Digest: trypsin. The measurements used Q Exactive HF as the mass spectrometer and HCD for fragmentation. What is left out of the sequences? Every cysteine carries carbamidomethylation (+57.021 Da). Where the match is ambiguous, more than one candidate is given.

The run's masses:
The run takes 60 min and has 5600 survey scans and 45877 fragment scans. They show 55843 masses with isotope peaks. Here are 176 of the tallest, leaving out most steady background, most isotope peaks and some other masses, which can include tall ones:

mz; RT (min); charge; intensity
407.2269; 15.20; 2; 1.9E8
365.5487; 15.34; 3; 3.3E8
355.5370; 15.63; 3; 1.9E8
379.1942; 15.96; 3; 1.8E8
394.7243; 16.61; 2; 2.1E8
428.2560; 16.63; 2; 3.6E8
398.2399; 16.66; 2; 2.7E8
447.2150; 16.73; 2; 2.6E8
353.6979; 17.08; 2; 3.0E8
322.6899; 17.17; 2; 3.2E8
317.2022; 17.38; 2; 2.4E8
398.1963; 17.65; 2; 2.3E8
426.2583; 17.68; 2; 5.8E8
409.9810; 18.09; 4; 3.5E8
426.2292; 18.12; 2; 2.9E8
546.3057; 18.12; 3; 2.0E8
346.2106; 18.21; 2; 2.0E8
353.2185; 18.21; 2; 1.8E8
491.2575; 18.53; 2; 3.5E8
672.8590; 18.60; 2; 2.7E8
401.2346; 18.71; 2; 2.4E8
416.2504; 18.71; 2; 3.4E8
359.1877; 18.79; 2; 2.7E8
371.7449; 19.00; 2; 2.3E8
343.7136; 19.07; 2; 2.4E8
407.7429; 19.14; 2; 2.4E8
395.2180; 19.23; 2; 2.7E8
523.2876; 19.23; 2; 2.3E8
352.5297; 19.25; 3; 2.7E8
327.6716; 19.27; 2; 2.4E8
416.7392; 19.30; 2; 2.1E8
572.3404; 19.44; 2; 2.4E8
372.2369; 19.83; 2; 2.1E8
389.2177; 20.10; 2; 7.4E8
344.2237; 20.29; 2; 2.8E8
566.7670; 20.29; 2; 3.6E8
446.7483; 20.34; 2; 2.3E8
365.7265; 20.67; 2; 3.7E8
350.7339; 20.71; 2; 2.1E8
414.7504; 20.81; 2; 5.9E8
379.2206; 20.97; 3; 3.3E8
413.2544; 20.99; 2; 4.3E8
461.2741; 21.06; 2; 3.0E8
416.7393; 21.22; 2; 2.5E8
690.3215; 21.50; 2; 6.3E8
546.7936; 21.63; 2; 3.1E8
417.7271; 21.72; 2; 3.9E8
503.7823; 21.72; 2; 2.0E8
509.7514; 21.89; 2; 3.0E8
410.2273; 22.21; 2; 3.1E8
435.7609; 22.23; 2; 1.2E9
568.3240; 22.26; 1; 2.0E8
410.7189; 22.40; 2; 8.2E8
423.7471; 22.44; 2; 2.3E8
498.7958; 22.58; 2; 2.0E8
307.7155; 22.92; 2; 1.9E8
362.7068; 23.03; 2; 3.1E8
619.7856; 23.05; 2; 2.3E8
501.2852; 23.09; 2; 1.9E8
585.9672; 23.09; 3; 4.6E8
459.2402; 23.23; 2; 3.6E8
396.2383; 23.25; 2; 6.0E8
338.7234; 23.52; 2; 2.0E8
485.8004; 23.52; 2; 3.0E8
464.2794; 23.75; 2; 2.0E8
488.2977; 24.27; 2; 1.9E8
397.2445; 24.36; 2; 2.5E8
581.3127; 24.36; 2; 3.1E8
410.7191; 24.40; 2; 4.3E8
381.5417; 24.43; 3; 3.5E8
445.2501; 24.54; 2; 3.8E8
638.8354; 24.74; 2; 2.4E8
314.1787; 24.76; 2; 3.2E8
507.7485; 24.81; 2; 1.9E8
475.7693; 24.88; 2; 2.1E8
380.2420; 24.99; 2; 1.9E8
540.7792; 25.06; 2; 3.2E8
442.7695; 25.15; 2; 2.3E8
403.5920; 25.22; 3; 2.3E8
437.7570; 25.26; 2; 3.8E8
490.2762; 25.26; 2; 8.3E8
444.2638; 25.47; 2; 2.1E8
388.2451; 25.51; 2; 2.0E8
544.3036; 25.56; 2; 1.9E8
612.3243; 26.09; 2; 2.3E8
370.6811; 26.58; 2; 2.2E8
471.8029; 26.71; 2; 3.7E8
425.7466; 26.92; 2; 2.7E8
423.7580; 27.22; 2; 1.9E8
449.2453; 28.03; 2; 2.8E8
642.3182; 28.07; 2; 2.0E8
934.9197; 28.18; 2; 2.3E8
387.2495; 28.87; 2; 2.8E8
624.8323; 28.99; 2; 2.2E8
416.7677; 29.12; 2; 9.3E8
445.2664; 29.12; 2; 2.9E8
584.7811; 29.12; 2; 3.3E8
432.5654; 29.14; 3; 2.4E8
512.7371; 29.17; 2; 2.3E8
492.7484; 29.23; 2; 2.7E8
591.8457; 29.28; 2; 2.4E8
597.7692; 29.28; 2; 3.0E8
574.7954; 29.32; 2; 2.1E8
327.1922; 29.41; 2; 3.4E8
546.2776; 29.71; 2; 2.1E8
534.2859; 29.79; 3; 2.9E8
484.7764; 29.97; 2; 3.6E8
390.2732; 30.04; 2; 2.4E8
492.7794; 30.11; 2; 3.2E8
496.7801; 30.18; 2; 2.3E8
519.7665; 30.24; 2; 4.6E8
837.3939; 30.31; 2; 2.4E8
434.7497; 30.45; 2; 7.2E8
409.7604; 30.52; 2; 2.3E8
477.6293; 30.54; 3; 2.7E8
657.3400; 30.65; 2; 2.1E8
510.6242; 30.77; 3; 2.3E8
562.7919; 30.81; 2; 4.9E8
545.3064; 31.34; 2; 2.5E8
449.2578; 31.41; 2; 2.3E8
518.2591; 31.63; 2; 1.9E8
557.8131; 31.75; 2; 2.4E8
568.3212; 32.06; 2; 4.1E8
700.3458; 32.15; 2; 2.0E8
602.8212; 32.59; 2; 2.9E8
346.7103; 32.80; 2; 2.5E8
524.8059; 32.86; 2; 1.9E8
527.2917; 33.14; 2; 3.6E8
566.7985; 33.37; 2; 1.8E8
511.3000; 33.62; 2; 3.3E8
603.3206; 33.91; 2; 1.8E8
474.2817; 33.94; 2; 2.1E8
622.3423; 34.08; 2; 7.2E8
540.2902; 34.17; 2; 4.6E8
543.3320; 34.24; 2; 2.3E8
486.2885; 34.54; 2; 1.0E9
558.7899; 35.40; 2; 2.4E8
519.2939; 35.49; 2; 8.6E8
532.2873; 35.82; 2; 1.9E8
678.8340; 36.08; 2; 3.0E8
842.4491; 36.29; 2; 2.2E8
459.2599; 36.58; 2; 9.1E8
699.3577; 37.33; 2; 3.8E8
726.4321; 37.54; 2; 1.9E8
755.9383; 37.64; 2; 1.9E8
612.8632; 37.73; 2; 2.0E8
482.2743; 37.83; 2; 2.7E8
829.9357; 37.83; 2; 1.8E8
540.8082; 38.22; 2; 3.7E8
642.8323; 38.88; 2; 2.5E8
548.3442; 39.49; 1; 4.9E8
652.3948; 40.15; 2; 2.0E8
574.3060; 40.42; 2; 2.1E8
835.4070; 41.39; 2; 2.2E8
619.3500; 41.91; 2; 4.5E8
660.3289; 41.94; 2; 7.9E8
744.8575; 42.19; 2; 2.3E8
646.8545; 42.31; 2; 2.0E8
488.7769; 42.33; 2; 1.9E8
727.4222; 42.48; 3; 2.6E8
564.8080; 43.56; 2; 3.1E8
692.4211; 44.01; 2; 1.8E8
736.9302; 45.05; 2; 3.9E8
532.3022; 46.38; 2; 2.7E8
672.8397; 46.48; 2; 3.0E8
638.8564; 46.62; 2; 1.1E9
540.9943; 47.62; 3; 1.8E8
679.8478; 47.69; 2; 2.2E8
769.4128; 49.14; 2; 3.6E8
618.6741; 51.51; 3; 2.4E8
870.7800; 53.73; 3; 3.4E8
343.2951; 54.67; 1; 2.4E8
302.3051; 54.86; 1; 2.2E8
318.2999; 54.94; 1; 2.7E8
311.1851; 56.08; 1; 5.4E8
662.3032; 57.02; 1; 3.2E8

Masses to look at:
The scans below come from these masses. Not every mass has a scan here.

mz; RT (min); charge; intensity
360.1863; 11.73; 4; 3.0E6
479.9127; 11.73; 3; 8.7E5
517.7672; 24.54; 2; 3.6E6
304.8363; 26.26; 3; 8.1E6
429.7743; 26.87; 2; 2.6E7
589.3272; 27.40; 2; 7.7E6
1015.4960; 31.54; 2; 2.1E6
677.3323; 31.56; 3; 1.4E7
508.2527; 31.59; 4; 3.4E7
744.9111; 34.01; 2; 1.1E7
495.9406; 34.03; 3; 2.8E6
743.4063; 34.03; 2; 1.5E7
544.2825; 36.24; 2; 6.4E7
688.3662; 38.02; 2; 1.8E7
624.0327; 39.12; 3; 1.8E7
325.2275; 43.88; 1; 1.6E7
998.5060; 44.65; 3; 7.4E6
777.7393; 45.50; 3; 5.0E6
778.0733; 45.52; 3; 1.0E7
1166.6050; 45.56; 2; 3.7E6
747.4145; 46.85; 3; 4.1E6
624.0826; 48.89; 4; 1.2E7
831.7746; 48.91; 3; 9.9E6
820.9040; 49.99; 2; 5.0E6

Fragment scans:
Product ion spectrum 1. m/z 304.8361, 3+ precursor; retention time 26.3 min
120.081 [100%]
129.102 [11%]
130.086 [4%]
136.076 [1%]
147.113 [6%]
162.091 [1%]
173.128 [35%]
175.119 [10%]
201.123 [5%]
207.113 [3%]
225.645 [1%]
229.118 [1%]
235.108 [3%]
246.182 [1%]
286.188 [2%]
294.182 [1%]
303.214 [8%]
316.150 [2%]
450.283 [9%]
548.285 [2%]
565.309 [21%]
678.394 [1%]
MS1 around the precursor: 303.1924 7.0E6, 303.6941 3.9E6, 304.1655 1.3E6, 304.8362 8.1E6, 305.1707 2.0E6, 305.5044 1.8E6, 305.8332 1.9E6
Top candidate: FSLDFKR (0.99)
Peaks accounted for:
| m/z | ion |
|---|---|
| 120.081 | imm F |
| 173.128 | int SL-CO |
| 175.119 | y1+ |
| 201.123 | int SL |
| 207.113 | a2+ |
| 225.645 | y3++ |
| 229.118 | int LD |
| 235.108 | b2+ |
| 286.188 | y2-NH3+ |
| 303.214 | y2+ |
| 316.150 | int SLD |
| 450.283 | y3+ |
| 548.285 | y4-NH3+ |
| 565.309 | y4+ |
| 678.394 | y5+ |

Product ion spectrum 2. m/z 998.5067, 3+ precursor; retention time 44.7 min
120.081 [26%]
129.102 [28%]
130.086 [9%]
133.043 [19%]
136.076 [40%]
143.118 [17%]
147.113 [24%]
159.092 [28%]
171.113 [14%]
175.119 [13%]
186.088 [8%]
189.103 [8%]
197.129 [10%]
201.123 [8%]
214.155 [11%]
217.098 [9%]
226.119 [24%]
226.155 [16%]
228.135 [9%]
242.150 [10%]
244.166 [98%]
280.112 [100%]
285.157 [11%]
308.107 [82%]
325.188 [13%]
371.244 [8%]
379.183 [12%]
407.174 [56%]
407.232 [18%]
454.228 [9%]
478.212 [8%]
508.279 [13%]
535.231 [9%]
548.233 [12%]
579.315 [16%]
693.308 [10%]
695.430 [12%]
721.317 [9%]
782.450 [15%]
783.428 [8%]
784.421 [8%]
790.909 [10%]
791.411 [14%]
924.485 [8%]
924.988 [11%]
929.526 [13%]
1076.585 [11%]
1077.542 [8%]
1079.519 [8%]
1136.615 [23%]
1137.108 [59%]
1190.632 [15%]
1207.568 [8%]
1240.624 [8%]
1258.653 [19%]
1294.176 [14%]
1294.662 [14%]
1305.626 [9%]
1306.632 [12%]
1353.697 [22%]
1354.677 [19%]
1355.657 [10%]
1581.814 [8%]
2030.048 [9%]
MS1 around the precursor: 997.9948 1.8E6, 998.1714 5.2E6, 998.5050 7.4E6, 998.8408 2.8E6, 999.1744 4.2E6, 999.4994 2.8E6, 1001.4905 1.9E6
Top candidate: CFVAGWPQVEAFQARPDDLLIATYPK selected as M+1 (0.40); alternatively CFVAGWPQVEAFQ(deam)ARPDDLLIATYPK (0.25); alternatively CFVAGWPQ(deam)VEAFQARPDDLLIATYPK (0.20)
The 1 Da shift has two readings: isotope or deamidation.
Peaks accounted for under the best match:
| m/z | ion |
|---|---|
| 120.081 | imm F |
| 129.102 | y1-H2O+ |
| 130.086 | y1-NH3+ |
| 133.043 | a1+ |
| 136.076 | imm Y |
| 143.118 | int VA-CO |
| 147.113 | y1+ |
| 159.092 | imm W |
| 171.113 | int VA |
| 226.119 | int PQ |
| 226.155 | y2-H2O+ |
| 228.135 | int QV |
| 244.166 | y2+ |
| 280.112 | a2+ |
| 308.107 | b2+ |
| 325.188 | int PQV |
| 379.183 | a3+ |
| 407.174 | b3+ |
| 407.232 | y3+ |
| 454.228 | int PQVE |
| 478.212 | b4+ |
| 508.279 | y4+ |
| 535.231 | b5+ |
| 579.315 | y5+ |
| 721.317 | b6+ |
| 1136.615 | y20++ |
| 1137.108 | y20++ M+1 |
| 2030.048 | y18-NH3+ |

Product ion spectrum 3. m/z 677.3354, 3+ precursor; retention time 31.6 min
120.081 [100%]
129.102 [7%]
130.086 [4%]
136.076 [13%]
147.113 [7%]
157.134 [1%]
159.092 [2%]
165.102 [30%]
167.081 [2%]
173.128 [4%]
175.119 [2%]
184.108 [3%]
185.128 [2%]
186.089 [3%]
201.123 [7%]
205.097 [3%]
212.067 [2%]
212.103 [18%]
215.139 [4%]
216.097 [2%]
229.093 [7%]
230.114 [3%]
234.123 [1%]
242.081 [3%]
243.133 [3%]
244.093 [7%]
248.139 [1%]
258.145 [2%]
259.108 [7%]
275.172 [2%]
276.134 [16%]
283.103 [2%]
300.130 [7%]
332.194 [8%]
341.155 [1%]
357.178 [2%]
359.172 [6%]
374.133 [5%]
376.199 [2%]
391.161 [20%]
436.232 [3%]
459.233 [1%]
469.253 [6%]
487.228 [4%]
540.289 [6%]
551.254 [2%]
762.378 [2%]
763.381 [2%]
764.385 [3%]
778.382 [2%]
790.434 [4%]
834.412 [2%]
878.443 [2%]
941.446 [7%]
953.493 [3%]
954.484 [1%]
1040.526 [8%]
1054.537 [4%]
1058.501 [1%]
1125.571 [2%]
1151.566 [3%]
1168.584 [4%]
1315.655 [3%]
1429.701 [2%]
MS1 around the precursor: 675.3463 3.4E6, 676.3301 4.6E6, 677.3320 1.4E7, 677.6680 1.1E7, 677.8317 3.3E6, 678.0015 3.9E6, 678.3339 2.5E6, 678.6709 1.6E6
Top candidate: FQDLPNFQSYLHAHGQK (0.99)
Peaks accounted for:
| m/z | ion |
|---|---|
| 120.081 | imm F |
| 129.102 | y1-H2O+ |
| 130.086 | y1-NH3+ |
| 136.076 | imm Y |
| 147.113 | y1+ |
| 184.108 | int PN-CO |
| 186.089 | int GQ |
| 212.103 | int PN |
| 216.097 | int QS |
| 244.093 | int QD |
| 248.139 | a2+ |
| 258.145 | y2-NH3+ |
| 259.108 | b2-NH3+ |
| 275.172 | y2+ |
| 276.134 | b2+ |
| 332.194 | y3+ |
| 357.178 | int QDL |
| 359.172 | int PNF |
| 374.133 | b3-NH3+ |
| 391.161 | b3+ |
| 469.253 | y4+ |
| 487.228 | int PNFQ |
| 540.289 | y5+ |
| 790.434 | y7+ |
| 953.493 | y8+ |
| 1040.526 | y9+ |
| 1151.566 | y10-NH3+ |
| 1168.584 | y10+ |
| 1315.655 | y11+ |
| 1429.701 | y12+ |

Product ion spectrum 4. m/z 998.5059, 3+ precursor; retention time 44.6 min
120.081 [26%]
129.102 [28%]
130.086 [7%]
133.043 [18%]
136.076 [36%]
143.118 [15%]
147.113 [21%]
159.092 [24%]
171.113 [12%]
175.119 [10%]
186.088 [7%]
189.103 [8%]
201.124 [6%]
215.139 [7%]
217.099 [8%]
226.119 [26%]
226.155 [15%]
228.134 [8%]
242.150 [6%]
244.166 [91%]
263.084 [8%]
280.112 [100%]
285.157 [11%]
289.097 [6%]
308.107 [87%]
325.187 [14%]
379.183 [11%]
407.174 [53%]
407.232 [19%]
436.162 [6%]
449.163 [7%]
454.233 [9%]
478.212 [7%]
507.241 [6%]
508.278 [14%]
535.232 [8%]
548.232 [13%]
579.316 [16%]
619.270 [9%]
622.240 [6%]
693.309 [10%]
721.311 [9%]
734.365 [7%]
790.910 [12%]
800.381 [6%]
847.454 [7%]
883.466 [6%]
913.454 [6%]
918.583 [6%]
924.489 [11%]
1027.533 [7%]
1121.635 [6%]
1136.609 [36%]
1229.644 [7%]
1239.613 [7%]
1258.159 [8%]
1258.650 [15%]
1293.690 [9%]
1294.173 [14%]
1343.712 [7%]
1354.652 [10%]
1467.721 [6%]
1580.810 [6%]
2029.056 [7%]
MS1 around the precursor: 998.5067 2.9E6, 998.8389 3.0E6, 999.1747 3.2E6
Top candidate: CFVAGWPQVEAFQARPDDLLIATYPK selected as M+1 (0.90)
Peaks accounted for:
| m/z | ion |
|---|---|
| 120.081 | imm F |
| 129.102 | y1-H2O+ |
| 130.086 | y1-NH3+ |
| 133.043 | a1+ |
| 136.076 | imm Y |
| 143.118 | int VA-CO |
| 147.113 | y1+ |
| 159.092 | imm W |
| 171.113 | int VA |
| 226.119 | int PQ |
| 226.155 | y2-H2O+ |
| 228.134 | int QV |
| 244.166 | y2+ |
| 280.112 | a2+ |
| 308.107 | b2+ |
| 325.187 | int PQV |
| 379.183 | a3+ |
| 407.174 | b3+ |
| 407.232 | y3+ |
| 454.233 | int PQVE |
| 478.212 | b4+ |
| 507.241 | a5+ |
| 508.278 | y4+ |
| 535.232 | b5+ |
| 579.316 | y5+ |
| 721.311 | b6+ |
| 1136.609 | y20++ |
| 1229.644 | y21++ |
| 1258.159 | y22++ |
| 1293.690 | y23++ |
| 2029.056 | y18-H2O+ |

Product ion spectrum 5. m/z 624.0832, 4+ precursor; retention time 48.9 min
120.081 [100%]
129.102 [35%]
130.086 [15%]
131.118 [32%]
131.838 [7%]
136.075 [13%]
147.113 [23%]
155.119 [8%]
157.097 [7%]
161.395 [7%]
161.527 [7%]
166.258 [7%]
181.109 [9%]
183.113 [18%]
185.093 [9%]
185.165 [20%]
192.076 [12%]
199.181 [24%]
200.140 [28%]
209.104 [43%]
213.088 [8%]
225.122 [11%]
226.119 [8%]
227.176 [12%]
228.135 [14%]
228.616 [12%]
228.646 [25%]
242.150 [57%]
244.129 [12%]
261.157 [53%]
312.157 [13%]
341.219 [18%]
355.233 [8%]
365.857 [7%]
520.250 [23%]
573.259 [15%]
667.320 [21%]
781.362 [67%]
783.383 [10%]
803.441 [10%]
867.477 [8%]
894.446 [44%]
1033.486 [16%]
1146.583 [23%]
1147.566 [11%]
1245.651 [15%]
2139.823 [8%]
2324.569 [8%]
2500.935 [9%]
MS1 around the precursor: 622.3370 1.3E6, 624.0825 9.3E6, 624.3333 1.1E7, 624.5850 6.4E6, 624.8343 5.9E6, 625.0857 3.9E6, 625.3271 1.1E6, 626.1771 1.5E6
Top candidate: AHPDVFNILLQVLDDGRLTDNK (0.99)
Peaks accounted for:
| m/z | ion |
|---|---|
| 120.081 | imm F |
| 129.102 | y1-H2O+ |
| 130.086 | y1-NH3+ |
| 147.113 | y1+ |
| 181.109 | a2+ |
| 185.093 | int PD-CO |
| 199.181 | int IL-CO |
| 200.140 | int NI-CO |
| 209.104 | b2+ |
| 213.088 | int PD |
| 227.176 | int IL |
| 228.135 | int NI |
| 242.150 | int LQ |
| 244.129 | y2-NH3+ |
| 261.157 | y2+ |
| 312.157 | int PDV |
| 341.219 | int NIL |
| 355.233 | int LLQ |
| 520.250 | b5+ |
| 667.320 | b6+ |
| 781.362 | b7+ |
| 803.441 | y7+ |
| 894.446 | b8+ |
| 1033.486 | y9+ |
| 1146.583 | y10+ |
| 1245.651 | y11+ |

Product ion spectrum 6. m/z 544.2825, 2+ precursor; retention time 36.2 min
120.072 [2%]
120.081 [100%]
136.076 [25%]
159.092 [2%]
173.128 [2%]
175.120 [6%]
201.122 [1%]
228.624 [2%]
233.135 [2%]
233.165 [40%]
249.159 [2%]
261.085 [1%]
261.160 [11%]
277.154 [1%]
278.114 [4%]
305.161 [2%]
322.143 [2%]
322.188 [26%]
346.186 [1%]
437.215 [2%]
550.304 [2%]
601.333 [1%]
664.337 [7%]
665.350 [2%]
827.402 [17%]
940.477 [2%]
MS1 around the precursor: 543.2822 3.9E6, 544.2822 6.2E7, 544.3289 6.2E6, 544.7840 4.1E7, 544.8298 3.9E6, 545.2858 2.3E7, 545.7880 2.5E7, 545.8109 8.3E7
Top candidate: FLYNIDFR (0.99)
Peaks accounted for:
| m/z | ion |
|---|---|
| 120.081 | imm F |
| 136.076 | imm Y |
| 175.120 | y1+ |
| 233.165 | a2+ |
| 249.159 | int LY-CO |
| 261.160 | b2+ |
| 277.154 | int LY |
| 278.114 | int YN |
| 305.161 | y2-NH3+ |
| 322.188 | y2+ |
| 437.215 | y3+ |
| 550.304 | y4+ |
| 664.337 | y5+ |
| 827.402 | y6+ |
| 940.477 | y7+ |

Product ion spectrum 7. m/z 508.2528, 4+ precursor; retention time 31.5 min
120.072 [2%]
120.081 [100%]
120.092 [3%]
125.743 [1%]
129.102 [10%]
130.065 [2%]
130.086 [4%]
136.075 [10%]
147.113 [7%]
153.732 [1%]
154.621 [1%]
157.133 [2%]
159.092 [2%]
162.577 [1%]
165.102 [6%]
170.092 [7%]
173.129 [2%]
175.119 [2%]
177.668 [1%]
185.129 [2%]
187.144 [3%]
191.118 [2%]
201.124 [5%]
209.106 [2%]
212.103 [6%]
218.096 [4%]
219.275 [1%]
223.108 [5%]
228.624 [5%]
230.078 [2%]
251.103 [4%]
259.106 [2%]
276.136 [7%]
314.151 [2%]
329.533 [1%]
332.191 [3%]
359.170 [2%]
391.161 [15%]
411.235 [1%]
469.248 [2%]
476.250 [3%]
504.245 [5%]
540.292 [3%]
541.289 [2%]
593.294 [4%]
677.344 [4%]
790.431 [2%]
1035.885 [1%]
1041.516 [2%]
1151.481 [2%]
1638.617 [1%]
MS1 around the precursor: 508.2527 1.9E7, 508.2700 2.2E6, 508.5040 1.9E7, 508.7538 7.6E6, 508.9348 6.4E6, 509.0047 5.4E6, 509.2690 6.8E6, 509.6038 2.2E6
Same neutral mass as scan 3, at another charge and at about the same time. The peaks in common include scan 3's b2+, b3+, y1+, y3+, y4+, y5+ and y7+.
Top candidate: FQDLPNFQSYLHAHGQK (0.99)
Peaks accounted for:
| m/z | ion |
|---|---|
| 120.081 | imm F |
| 129.102 | y1-H2O+ |
| 130.086 | y1-NH3+ |
| 136.075 | imm Y |
| 147.113 | y1+ |
| 212.103 | int PN |
| 223.108 | int SY-CO |
| 251.103 | int SY |
| 259.106 | b2-NH3+ |
| 276.136 | b2+ |
| 332.191 | y3+ |
| 359.170 | int PNF |
| 391.161 | b3+ |
| 469.248 | y4+ |
| 476.250 | a4+ |
| 504.245 | b4+ |
| 540.292 | y5+ |
| 677.344 | y6+ |
| 790.431 | y7+ |

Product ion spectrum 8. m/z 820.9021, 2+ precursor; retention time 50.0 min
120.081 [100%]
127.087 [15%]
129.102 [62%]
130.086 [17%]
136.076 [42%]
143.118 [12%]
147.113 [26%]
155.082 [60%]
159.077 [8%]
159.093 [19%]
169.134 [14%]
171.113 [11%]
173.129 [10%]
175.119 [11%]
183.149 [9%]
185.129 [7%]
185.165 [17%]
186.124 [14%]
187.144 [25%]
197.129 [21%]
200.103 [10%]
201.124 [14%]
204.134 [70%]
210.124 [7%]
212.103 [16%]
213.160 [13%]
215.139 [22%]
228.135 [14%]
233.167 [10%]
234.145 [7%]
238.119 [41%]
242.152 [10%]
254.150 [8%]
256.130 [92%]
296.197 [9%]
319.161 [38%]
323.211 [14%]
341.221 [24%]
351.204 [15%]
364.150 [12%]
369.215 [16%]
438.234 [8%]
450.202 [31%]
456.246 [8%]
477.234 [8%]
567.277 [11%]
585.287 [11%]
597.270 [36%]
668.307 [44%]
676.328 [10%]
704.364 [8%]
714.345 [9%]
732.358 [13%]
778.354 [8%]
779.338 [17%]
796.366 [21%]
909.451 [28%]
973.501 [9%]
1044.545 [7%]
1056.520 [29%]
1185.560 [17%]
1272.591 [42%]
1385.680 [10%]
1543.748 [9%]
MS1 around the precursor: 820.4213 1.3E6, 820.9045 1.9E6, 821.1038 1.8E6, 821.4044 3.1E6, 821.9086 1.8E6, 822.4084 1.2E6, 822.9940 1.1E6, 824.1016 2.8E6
Top candidate: PGTLSEFLQAFMDGK (0.99)
Peaks accounted for:
| m/z | ion |
|---|---|
| 120.081 | imm F |
| 127.087 | a2+ |
| 129.102 | y1-H2O+ |
| 130.086 | y1-NH3+ |
| 147.113 | y1+ |
| 155.082 | b2+ |
| 159.077 | int GT |
| 173.129 | int LS-CO |
| 186.124 | y2-H2O+ |
| 187.144 | int TL-CO |
| 197.129 | int TL-H2O |
| 200.103 | int QA |
| 201.124 | int LS |
| 204.134 | y2+ |
| 215.139 | int TL |
| 228.135 | a3+ |
| 238.119 | b3-H2O+ |
| 242.152 | int LQ |
| 256.130 | b3+ |
| 319.161 | y3+ |
| 341.221 | a4+ |
| 351.204 | b4-H2O+ |
| 364.150 | int SEF |
| 369.215 | b4+ |
| 438.234 | b5-H2O+ |
| 450.202 | y4+ |
| 456.246 | b5+ |
| 477.234 | int LSEF |
| 567.277 | b6-H2O+ |
| 585.287 | b6+ |
| 597.270 | y5+ |
| 668.307 | y6+ |
| 704.364 | a7+ |
| 714.345 | b7-H2O+ |
| 732.358 | b7+ |
| 778.354 | y7-H2O+ |
| 779.338 | y7-NH3+ |
| 796.366 | y7+ |
| 909.451 | y8+ |
| 973.501 | b9+ |
| 1044.545 | b10+ |
| 1056.520 | y9+ |
| 1185.560 | y10+ |
| 1272.591 | y11+ |
| 1385.680 | y12+ |
| 1543.748 | y14+ |

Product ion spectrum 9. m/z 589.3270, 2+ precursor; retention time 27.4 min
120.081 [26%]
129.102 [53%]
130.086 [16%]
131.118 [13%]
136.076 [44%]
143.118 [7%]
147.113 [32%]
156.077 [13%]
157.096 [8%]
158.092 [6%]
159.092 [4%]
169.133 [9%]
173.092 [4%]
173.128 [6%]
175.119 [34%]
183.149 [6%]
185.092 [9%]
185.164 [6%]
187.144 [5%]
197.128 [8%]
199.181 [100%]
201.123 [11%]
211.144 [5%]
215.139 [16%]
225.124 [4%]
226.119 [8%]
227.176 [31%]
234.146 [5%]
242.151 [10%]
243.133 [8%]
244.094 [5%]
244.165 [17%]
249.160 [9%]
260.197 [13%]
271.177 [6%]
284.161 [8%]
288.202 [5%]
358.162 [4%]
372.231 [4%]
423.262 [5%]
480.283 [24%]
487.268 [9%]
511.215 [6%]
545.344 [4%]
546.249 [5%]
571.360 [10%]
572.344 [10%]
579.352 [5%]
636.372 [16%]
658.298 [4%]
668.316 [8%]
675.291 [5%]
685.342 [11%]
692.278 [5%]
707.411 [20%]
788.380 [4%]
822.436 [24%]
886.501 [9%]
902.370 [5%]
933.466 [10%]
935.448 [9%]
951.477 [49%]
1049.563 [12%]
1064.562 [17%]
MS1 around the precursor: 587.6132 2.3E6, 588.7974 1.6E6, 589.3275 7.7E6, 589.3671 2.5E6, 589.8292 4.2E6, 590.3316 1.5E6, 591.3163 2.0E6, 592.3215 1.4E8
Top candidate: ILEDAGVGYIK (0.99)
Peaks accounted for:
| m/z | ion |
|---|---|
| 129.102 | y1-H2O+ |
| 130.086 | y1-NH3+ |
| 136.076 | imm Y |
| 147.113 | y1+ |
| 157.096 | int GV |
| 199.181 | a2+ |
| 215.139 | int LE-CO |
| 225.124 | int LE-H2O |
| 227.176 | b2+ |
| 243.133 | int LE |
| 244.094 | int DAG |
| 260.197 | y2+ |
| 358.162 | int LED |
| 423.262 | y3+ |
| 480.283 | y4+ |
| 579.352 | y5+ |
| 636.372 | y6+ |
| 707.411 | y7+ |
| 822.436 | y8+ |
| 933.466 | y9-H2O+ |
| 951.477 | y9+ |
| 1064.562 | y10+ |

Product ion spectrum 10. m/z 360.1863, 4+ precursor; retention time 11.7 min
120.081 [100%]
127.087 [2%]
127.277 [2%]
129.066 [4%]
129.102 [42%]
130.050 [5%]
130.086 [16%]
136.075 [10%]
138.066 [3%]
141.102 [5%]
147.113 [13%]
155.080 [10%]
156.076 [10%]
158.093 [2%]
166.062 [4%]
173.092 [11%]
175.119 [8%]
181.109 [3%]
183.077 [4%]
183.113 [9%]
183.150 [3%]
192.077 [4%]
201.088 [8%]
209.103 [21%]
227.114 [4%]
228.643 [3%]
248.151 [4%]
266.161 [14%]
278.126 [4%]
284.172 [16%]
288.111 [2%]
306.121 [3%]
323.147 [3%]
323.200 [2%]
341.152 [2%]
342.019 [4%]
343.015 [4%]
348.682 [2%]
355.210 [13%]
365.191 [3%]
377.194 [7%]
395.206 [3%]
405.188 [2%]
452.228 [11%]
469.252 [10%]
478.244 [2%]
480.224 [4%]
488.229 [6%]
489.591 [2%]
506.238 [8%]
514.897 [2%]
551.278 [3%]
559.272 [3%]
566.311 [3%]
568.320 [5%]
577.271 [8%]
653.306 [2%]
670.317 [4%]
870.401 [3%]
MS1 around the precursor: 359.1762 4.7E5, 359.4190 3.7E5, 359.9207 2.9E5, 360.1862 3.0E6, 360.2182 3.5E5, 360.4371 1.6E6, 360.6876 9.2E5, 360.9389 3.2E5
Top candidate: HKEFQAEVNAHK (0.99)
Peaks accounted for:
| m/z | ion |
|---|---|
| 120.081 | imm F |
| 129.102 | y1-H2O+ |
| 130.086 | y1-NH3+ |
| 147.113 | y1+ |
| 173.092 | int AE-CO |
| 181.109 | int AH-CO |
| 183.077 | int AE-H2O |
| 201.088 | int AE |
| 209.103 | int AH |
| 248.151 | b2-H2O+ |
| 266.161 | b2+ |
| 284.172 | y2+ |
| 323.147 | int NAH |
| 355.210 | y3+ |
| 377.194 | b3-H2O+ |
| 395.206 | b3+ |
| 452.228 | y4-NH3+ |
| 469.252 | y4+ |
| 568.320 | y5+ |
| 653.306 | b5-NH3+ |
| 870.401 | b7+ |

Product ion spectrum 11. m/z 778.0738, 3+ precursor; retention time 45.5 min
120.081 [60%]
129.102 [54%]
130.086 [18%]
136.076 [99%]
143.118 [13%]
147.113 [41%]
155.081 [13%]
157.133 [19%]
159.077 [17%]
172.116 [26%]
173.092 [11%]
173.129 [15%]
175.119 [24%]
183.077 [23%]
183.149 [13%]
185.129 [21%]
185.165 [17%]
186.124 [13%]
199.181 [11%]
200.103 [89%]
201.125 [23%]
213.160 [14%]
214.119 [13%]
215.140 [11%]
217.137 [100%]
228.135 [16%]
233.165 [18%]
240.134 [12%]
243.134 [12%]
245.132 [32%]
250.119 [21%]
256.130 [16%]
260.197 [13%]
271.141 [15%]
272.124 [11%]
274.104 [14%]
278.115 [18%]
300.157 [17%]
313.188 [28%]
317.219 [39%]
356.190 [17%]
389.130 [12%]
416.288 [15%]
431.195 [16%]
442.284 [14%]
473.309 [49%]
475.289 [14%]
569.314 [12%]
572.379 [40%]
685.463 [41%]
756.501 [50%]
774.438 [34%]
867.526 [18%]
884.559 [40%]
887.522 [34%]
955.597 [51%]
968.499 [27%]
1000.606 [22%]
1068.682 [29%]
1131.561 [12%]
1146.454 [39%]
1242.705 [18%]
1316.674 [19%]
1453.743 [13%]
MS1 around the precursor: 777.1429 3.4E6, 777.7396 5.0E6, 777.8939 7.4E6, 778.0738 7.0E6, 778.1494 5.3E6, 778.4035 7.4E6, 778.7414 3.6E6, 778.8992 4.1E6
Top candidate: TGDDAGDGTTTATVLAQAIVGVGLK selected as M+1 (0.99)
Peaks accounted for:
| m/z | ion |
|---|---|
| 129.102 | y1-H2O+ |
| 130.086 | y1-NH3+ |
| 147.113 | y1+ |
| 159.077 | b2+ |
| 214.119 | int GVG |
| 260.197 | y2+ |
| 271.141 | int AQA |
| 274.104 | b3+ |
| 313.188 | int LAQ |
| 317.219 | y3+ |
| 389.130 | b4+ |
| 416.288 | y4+ |
| 473.309 | y5+ |
| 572.379 | y6+ |
| 685.463 | y7+ |
| 756.501 | y8+ |
| 867.526 | y9-NH3+ |
| 884.559 | y9+ |
| 955.597 | y10+ |
| 1068.682 | y11+ |
| 1146.454 | b13-H2O+ |

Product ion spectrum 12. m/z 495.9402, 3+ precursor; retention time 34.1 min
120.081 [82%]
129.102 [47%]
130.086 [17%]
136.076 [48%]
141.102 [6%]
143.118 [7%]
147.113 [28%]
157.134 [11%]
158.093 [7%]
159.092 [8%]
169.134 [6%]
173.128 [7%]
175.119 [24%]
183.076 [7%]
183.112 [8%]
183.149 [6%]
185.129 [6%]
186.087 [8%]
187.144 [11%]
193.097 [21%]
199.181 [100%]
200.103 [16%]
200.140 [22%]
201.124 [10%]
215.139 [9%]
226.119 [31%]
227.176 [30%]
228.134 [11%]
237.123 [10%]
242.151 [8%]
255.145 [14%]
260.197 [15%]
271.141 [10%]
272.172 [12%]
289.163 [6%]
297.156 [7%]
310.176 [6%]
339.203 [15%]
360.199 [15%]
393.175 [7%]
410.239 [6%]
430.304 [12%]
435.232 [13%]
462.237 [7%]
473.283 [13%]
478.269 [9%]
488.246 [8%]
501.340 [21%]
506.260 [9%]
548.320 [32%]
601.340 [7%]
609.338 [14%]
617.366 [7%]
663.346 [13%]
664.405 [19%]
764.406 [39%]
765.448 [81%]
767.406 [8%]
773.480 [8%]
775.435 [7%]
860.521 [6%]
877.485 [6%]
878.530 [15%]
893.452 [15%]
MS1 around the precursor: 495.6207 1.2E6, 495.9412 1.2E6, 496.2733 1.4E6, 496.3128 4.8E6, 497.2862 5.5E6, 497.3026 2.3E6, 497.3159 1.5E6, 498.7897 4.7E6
Top candidate: AQAPQLITDIYPR (0.99)
Peaks accounted for:
| m/z | ion |
|---|---|
| 136.076 | imm Y |
| 158.093 | y1-NH3+ |
| 175.119 | y1+ |
| 183.076 | b2-NH3+ |
| 200.103 | b2+ |
| 255.145 | y2-NH3+ |
| 271.141 | b3+ |
| 272.172 | y2+ |
| 297.156 | int QAP |
| 339.203 | int PQL |
| 410.239 | int APQL |
| 435.232 | y3+ |
| 548.320 | y4+ |
| 609.338 | b6+ |
| 663.346 | y5+ |
| 877.485 | y7+ |

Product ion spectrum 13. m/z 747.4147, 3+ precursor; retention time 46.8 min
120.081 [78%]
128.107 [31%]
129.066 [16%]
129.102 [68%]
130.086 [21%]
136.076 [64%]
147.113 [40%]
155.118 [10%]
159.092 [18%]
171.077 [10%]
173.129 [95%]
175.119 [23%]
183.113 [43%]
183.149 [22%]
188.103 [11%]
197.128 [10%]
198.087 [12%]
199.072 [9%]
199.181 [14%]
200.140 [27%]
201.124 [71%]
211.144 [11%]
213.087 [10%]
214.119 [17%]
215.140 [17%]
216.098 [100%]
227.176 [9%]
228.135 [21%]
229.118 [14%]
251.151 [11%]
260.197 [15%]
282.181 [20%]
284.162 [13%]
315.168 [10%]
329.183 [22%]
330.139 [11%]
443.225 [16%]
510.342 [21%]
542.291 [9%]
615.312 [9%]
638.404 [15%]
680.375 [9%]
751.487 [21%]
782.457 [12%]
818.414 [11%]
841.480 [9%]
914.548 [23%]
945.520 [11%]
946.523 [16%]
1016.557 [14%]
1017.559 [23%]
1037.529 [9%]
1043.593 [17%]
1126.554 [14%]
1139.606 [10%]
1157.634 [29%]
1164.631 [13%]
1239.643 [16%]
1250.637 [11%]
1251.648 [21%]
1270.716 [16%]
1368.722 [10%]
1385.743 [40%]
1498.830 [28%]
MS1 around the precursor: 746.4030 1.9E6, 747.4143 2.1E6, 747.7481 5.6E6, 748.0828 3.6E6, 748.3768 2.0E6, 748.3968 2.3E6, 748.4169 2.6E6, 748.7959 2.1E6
Top candidate: VTVNTNIIDLNEYLQHILK (0.99)
Peaks accounted for:
| m/z | ion |
|---|---|
| 129.102 | y1-H2O+ |
| 130.086 | y1-NH3+ |
| 136.076 | imm Y |
| 147.113 | y1+ |
| 173.129 | a2+ |
| 183.113 | b2-H2O+ |
| 188.103 | int NT-CO |
| 198.087 | int NT-H2O |
| 199.181 | int II-CO |
| 200.140 | int NI-CO |
| 201.124 | b2+ |
| 214.119 | int VN |
| 216.098 | int NT |
| 227.176 | int II |
| 228.135 | int NI |
| 229.118 | int ID |
| 251.151 | int HI |
| 260.197 | y2+ |
| 282.181 | b3-H2O+ |
| 315.168 | int TVN |
| 329.183 | int TNI |
| 330.139 | int NTN |
| 443.225 | int NTNI |
| 510.342 | y4+ |
| 638.404 | y5+ |
| 751.487 | y6+ |
| 914.548 | y7+ |
| 1043.593 | y8+ |
| 1157.634 | y9+ |
| 1270.716 | y10+ |
| 1368.722 | y11-NH3+ |
| 1385.743 | y11+ |
| 1498.830 | y12+ |

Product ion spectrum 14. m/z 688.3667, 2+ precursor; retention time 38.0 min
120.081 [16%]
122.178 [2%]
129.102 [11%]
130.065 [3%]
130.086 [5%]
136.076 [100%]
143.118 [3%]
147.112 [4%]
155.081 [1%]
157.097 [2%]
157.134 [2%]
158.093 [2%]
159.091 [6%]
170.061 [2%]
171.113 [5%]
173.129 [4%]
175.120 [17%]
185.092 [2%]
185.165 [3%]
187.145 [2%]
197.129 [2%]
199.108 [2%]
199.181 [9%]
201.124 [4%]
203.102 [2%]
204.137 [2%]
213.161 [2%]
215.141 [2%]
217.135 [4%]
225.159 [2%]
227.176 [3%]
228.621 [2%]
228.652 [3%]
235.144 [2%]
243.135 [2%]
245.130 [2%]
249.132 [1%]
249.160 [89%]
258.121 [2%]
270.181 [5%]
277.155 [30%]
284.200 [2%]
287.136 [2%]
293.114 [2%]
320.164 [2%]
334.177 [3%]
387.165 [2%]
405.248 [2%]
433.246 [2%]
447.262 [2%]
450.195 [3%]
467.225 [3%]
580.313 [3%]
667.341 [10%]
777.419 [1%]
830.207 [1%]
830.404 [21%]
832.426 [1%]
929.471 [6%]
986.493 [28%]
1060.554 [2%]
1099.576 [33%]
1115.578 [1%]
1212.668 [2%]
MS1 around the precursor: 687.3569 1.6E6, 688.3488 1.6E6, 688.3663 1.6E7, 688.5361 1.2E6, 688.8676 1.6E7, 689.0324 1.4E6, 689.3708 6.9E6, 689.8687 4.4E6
Top candidate: YILGVYSLYER (0.99)
Peaks accounted for:
| m/z | ion |
|---|---|
| 129.102 | int GV-CO |
| 136.076 | imm Y |
| 143.118 | int LG-CO |
| 157.097 | int GV |
| 158.093 | y1-NH3+ |
| 171.113 | int LG |
| 173.129 | int SL-CO |
| 175.120 | y1+ |
| 199.181 | int IL-CO |
| 201.124 | int SL |
| 227.176 | int IL |
| 249.160 | a2+ |
| 270.181 | int LGV |
| 277.155 | b2+ |
| 284.200 | int ILG |
| 287.136 | y2-NH3+ |
| 293.114 | int YE |
| 334.177 | y5++ |
| 433.246 | int LGVY |
| 447.262 | b4+ |
| 450.195 | y3-NH3+ |
| 467.225 | y3+ |
| 580.313 | y4+ |
| 667.341 | y5+ |
| 830.404 | y6+ |
| 929.471 | y7+ |
| 986.493 | y8+ |
| 1099.576 | y9+ |
| 1212.668 | y10+ |

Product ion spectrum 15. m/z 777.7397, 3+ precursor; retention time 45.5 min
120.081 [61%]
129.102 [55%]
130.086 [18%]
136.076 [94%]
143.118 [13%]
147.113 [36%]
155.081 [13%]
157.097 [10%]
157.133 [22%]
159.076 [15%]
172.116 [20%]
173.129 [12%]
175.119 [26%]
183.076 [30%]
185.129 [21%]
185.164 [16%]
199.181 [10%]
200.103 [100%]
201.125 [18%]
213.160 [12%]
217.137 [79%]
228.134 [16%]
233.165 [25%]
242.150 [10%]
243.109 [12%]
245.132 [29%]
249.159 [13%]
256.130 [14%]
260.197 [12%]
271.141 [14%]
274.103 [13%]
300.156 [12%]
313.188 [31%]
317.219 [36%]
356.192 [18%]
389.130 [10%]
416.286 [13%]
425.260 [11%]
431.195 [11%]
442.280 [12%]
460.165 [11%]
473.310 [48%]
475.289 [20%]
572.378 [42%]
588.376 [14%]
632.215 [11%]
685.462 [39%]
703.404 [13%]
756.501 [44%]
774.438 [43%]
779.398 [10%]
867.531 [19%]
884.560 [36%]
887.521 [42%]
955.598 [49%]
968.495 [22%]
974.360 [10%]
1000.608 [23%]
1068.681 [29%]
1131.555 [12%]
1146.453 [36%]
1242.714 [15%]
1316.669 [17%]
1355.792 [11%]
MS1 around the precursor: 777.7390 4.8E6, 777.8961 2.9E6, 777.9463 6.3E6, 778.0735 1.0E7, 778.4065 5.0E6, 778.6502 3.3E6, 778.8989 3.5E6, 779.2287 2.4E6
Top candidate: TGDDAGDGTTTATVLAQAIVGVGLK (0.99)
Peaks accounted for:
| m/z | ion |
|---|---|
| 129.102 | y1-H2O+ |
| 130.086 | y1-NH3+ |
| 147.113 | y1+ |
| 159.076 | b2+ |
| 260.197 | y2+ |
| 271.141 | int AQA |
| 274.103 | b3+ |
| 313.188 | int LAQ |
| 317.219 | y3+ |
| 389.130 | b4+ |
| 416.286 | y4+ |
| 460.165 | b5+ |
| 473.310 | y5+ |
| 572.378 | y6+ |
| 632.215 | b7+ |
| 685.462 | y7+ |
| 756.501 | y8+ |
| 867.531 | y9-NH3+ |
| 884.560 | y9+ |
| 955.598 | y10+ |
| 974.360 | b11-H2O+ |
| 1068.681 | y11+ |
| 1146.453 | b13-H2O+ |

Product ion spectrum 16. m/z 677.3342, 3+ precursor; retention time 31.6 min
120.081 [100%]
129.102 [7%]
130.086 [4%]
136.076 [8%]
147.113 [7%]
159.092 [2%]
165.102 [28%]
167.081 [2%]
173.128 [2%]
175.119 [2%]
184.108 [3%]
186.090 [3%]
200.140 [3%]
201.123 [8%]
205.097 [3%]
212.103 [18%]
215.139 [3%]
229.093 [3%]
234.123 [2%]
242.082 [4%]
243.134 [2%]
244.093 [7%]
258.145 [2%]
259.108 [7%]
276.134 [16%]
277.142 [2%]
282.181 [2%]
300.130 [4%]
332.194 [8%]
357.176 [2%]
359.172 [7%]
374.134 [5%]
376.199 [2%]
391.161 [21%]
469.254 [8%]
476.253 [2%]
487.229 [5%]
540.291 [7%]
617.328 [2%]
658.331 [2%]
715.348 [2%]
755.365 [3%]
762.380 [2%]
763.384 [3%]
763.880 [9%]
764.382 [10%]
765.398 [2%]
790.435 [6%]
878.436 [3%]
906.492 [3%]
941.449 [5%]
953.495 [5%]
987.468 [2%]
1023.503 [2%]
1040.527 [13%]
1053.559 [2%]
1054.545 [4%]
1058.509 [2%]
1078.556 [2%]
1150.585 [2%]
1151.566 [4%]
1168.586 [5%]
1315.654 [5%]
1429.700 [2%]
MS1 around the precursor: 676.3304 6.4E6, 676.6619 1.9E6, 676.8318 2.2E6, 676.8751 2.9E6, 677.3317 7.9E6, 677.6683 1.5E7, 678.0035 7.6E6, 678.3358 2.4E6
Same neutral mass as scan 7, in a different charge state and at about the same time. Shared peaks include that scan's b2+, b3+, y1+, y3+, y4+, y5+ and y7+.
Top candidate: FQDLPNFQSYLHAHGQK (0.99)
Peaks accounted for:
| m/z | ion |
|---|---|
| 120.081 | imm F |
| 129.102 | y1-H2O+ |
| 130.086 | y1-NH3+ |
| 136.076 | imm Y |
| 147.113 | y1+ |
| 184.108 | int PN-CO |
| 212.103 | int PN |
| 244.093 | int QD |
| 258.145 | y2-NH3+ |
| 259.108 | b2-NH3+ |
| 276.134 | b2+ |
| 332.194 | y3+ |
| 357.176 | int QDL |
| 359.172 | int PNF |
| 374.134 | b3-NH3+ |
| 391.161 | b3+ |
| 469.254 | y4+ |
| 487.229 | int PNFQ |
| 540.291 | y5+ |
| 658.331 | y11++ |
| 715.348 | b6+ |
| 755.365 | y13-NH3++ |
| 763.880 | y13++ |
| 764.382 | y13++ M+1 |
| 790.435 | y7+ |
| 953.495 | y8+ |
| 1023.503 | y9-NH3+ |
| 1040.527 | y9+ |
| 1150.585 | y10-H2O+ |
| 1151.566 | y10-NH3+ |
| 1168.586 | y10+ |
| 1315.654 | y11+ |
| 1429.700 | y12+ |

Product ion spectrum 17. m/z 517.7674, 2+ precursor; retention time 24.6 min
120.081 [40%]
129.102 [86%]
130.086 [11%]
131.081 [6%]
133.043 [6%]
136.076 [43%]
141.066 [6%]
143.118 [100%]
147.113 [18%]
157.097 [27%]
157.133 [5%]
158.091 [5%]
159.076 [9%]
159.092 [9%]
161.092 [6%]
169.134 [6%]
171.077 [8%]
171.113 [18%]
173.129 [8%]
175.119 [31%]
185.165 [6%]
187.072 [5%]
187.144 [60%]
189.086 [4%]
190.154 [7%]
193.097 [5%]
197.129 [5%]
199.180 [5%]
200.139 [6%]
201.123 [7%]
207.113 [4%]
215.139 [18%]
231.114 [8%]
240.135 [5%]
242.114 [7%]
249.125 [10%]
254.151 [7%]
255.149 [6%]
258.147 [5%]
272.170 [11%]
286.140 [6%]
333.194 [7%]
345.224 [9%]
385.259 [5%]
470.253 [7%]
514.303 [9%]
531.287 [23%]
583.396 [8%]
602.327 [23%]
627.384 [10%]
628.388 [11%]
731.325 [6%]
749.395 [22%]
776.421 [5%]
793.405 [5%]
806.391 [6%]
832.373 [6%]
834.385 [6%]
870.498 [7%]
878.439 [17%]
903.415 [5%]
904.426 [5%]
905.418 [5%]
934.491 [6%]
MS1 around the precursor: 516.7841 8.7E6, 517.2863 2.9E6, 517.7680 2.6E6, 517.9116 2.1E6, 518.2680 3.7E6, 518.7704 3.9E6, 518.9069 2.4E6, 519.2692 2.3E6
Top candidate: GVEFAGEGLR (0.99)
Peaks accounted for:
| m/z | ion |
|---|---|
| 120.081 | imm F |
| 129.102 | a2+ |
| 157.097 | b2+ |
| 158.091 | y1-NH3+ |
| 175.119 | y1+ |
| 258.147 | a3+ |
| 286.140 | b3+ |
| 345.224 | y3+ |
| 531.287 | y5+ |
| 602.327 | y6+ |
| 749.395 | y7+ |
| 878.439 | y8+ |

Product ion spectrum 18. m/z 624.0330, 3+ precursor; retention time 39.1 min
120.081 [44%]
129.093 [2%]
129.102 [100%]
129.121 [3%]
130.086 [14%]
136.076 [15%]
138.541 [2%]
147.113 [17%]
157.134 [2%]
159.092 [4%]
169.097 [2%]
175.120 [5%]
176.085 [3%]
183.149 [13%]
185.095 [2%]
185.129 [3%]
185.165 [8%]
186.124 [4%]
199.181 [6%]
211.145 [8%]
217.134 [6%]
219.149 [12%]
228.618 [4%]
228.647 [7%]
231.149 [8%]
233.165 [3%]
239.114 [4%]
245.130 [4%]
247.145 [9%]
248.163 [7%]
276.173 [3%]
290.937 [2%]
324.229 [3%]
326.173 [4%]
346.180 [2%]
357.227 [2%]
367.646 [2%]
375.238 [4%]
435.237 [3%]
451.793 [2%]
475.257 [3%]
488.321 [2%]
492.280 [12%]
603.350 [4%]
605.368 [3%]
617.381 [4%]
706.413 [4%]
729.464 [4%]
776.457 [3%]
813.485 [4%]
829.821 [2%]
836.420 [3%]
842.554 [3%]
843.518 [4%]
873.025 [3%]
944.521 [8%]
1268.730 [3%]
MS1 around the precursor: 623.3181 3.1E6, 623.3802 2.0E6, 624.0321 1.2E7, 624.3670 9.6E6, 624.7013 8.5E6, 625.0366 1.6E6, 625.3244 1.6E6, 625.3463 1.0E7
Top candidate: KFVLDPLITHTLPFTK (0.99)
Peaks accounted for:
| m/z | ion |
|---|---|
| 120.081 | imm F |
| 129.102 | y1-H2O+ |
| 130.086 | y1-NH3+ |
| 147.113 | y1+ |
| 248.163 | y2+ |
| 276.173 | b2+ |
| 324.229 | int PLI |
| 326.173 | int LDP |
| 357.227 | b3-H2O+ |
| 375.238 | b3+ |
| 475.257 | y4-NH3+ |
| 488.321 | b4+ |
| 492.280 | y4+ |
| 603.350 | b5+ |
| 605.368 | y5+ |
| 706.413 | y6+ |
| 813.485 | b7+ |
| 944.521 | y8+ |

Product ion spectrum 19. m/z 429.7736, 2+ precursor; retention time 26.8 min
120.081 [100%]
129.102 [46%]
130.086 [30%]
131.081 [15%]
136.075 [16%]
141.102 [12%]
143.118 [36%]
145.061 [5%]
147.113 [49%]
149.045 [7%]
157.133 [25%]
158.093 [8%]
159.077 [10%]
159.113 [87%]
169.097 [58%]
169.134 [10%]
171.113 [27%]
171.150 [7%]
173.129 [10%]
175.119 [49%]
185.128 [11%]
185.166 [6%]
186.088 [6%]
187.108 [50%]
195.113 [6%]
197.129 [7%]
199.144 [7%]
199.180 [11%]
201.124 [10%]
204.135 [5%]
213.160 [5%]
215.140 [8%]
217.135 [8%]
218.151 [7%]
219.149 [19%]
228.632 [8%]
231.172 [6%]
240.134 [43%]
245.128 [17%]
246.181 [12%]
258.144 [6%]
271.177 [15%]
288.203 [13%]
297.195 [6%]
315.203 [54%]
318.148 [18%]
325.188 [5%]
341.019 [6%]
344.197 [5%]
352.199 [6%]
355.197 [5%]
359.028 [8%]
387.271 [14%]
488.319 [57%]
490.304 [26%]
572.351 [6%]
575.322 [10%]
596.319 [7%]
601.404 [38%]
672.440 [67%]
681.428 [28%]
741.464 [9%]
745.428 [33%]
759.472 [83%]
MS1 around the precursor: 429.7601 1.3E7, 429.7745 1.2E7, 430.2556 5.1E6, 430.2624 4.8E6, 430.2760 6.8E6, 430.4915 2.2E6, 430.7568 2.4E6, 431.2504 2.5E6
Top candidate: VSALTVLR (0.99)
Peaks accounted for:
| m/z | ion |
|---|---|
| 131.081 | int SA-CO |
| 157.133 | int AL-CO |
| 158.093 | y1-NH3+ |
| 159.077 | int SA |
| 159.113 | a2+ |
| 169.097 | b2-H2O+ |
| 173.129 | int TV-CO |
| 175.119 | y1+ |
| 185.128 | int AL |
| 185.166 | int VL-CO |
| 187.108 | b2+ |
| 197.129 | int LT-H2O |
| 201.124 | int TV |
| 213.160 | int VL |
| 215.140 | int LT |
| 240.134 | b3-H2O+ |
| 258.144 | b3+ |
| 271.177 | y2-NH3+ |
| 288.203 | y2+ |
| 387.271 | y3+ |
| 488.319 | y4+ |
| 601.404 | y5+ |
| 672.440 | y6+ |
| 741.464 | y7-H2O+ |
| 759.472 | y7+ |

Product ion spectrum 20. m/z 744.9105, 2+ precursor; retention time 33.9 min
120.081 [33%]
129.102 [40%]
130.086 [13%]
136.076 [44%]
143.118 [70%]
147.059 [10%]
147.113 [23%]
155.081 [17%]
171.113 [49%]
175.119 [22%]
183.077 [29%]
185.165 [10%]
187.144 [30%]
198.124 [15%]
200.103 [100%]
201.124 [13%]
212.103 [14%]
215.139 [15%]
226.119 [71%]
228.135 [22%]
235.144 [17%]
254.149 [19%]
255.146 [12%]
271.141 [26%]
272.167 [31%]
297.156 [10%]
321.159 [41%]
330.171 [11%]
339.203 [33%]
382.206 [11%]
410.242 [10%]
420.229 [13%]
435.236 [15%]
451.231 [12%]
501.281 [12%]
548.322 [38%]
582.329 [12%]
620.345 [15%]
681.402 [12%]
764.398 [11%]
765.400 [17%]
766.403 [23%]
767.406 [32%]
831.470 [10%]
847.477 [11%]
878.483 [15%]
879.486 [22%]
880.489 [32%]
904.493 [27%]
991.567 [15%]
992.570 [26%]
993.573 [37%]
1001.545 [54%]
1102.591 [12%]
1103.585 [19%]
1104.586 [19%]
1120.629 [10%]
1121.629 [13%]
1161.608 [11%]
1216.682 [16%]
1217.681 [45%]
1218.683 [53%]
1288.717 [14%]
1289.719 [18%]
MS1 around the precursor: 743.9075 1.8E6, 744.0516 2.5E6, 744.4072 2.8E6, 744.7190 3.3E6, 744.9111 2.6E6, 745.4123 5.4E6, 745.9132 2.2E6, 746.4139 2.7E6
Top candidate: AQAPQLITDIYPR selected as M+3 (0.99)
Peaks accounted for:
| m/z | ion |
|---|---|
| 136.076 | imm Y |
| 175.119 | y1+ |
| 183.077 | b2-NH3+ |
| 200.103 | b2+ |
| 255.146 | y2-NH3+ |
| 271.141 | b3+ |
| 297.156 | int QAP |
| 339.203 | int PQL |
| 410.242 | int APQL |
| 435.236 | y3+ |
| 548.322 | y4+ |
| 764.398 | y6+ |
| 765.400 | y6+ M+1 |
| 766.403 | y6+ M+2 |
| 767.406 | y6+ M+3 |

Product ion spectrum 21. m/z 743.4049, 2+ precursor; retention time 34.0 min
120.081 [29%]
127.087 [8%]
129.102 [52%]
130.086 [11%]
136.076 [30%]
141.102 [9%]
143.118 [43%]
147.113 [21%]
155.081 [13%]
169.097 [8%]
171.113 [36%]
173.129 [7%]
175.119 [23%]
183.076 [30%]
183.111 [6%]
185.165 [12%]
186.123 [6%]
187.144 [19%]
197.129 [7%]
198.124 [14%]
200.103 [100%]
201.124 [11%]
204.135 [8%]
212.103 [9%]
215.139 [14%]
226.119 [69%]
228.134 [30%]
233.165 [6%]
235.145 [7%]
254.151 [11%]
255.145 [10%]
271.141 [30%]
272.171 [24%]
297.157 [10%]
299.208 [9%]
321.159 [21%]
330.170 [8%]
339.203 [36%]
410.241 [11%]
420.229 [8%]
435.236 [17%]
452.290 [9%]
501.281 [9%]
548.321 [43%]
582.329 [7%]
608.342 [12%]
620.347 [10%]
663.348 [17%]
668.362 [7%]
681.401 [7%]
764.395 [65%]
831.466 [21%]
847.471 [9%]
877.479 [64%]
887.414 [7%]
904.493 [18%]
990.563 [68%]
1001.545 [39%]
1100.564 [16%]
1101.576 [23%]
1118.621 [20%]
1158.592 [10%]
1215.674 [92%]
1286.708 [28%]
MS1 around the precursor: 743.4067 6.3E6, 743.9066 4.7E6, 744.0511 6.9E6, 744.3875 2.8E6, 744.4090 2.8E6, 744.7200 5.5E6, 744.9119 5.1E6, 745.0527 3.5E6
Same neutral mass as scan 12, in a different charge state and at about the same time. Recurring here: that scan's b2+, b3+, y1+, y2+, y3+, y4+, y5+ and y7+.
Top candidate: AQAPQLITDIYPR (0.99)
Peaks accounted for:
| m/z | ion |
|---|---|
| 136.076 | imm Y |
| 141.102 | int AP-CO |
| 169.097 | int AP |
| 175.119 | y1+ |
| 183.076 | b2-NH3+ |
| 187.144 | int IT-CO |
| 197.129 | int IT-H2O |
| 198.124 | int PQ-CO |
| 200.103 | b2+ |
| 215.139 | int IT |
| 226.119 | int PQ |
| 255.145 | y2-NH3+ |
| 271.141 | b3+ |
| 272.171 | y2+ |
| 297.157 | int QAP |
| 339.203 | int PQL |
| 410.241 | int APQL |
| 435.236 | y3+ |
| 452.290 | int PQLI |
| 548.321 | y4+ |
| 608.342 | y10++ |
| 663.348 | y5+ |
| 668.362 | int PQLITD |
| 764.395 | y6+ |
| 877.479 | y7+ |
| 990.563 | y8+ |
| 1118.621 | y9+ |
| 1215.674 | y10+ |
| 1286.708 | y11+ |

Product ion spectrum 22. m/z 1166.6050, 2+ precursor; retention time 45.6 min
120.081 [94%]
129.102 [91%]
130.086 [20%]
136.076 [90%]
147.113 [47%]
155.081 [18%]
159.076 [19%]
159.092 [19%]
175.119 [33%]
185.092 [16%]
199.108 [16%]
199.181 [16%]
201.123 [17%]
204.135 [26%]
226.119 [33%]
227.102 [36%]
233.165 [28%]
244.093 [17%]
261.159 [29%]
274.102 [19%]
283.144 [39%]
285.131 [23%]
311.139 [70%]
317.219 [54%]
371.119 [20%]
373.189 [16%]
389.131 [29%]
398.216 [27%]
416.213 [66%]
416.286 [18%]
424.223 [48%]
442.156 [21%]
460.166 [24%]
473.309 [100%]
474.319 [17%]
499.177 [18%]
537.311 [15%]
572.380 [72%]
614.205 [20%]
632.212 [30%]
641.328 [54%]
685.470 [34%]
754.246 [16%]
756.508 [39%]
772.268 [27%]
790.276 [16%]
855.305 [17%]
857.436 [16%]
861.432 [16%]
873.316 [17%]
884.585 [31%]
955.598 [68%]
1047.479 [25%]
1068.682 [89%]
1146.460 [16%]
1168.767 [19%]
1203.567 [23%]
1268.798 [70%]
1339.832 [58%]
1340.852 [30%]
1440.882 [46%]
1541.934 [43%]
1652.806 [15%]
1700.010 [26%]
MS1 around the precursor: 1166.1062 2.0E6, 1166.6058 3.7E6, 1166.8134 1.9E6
Top candidate: TGDDAGDGTTTATVLAQAIVGVGLK selected as M+1 (0.99)
Peaks accounted for:
| m/z | ion |
|---|---|
| 129.102 | y1-H2O+ |
| 130.086 | y1-NH3+ |
| 147.113 | y1+ |
| 159.076 | b2+ |
| 201.123 | int TV |
| 244.093 | int DAG |
| 274.102 | b3+ |
| 317.219 | y3+ |
| 371.119 | b4-H2O+ |
| 389.131 | b4+ |
| 416.286 | y4+ |
| 442.156 | b5-H2O+ |
| 460.166 | b5+ |
| 473.309 | y5+ |
| 499.177 | b6-H2O+ |
| 572.380 | y6+ |
| 614.205 | b7-H2O+ |
| 632.212 | b7+ |
| 685.470 | y7+ |
| 756.508 | y8+ |
| 772.268 | b9-H2O+ |
| 790.276 | b9+ |
| 873.316 | b10-H2O+ |
| 955.598 | y10+ |
| 1068.682 | y11+ |
| 1146.460 | b13-H2O+ |
| 1268.798 | y13+ |
| 1339.832 | y14+ |
| 1440.882 | y15+ |
| 1541.934 | y16+ |
| 1700.010 | y18+ |

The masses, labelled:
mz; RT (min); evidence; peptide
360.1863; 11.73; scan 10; HKEFQAEVNAHK
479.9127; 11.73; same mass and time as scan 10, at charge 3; HKEFQAEVNAHK
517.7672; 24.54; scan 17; GVEFAGEGLR
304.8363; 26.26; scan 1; FSLDFKR
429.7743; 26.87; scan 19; VSALTVLR
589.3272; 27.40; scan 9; ILEDAGVGYIK
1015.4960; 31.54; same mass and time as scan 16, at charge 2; FQDLPNFQSYLHAHGQK
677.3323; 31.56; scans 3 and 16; FQDLPNFQSYLHAHGQK
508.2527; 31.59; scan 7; FQDLPNFQSYLHAHGQK
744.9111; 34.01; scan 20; AQAPQLITDIYPR selected as M+3
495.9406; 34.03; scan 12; AQAPQLITDIYPR
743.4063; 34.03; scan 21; AQAPQLITDIYPR
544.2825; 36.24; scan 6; FLYNIDFR
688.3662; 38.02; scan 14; YILGVYSLYER
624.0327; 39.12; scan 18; KFVLDPLITHTLPFTK
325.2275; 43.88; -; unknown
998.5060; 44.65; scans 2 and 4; CFVAGWPQVEAFQARPDDLLIATYPK selected as M+1
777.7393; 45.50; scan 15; TGDDAGDGTTTATVLAQAIVGVGLK
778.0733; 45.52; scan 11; TGDDAGDGTTTATVLAQAIVGVGLK selected as M+1
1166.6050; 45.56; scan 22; TGDDAGDGTTTATVLAQAIVGVGLK selected as M+1
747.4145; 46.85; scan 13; VTVNTNIIDLNEYLQHILK
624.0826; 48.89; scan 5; AHPDVFNILLQVLDDGRLTDNK
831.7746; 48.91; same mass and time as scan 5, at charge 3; AHPDVFNILLQVLDDGRLTDNK
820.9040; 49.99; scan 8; PGTLSEFLQAFMDGK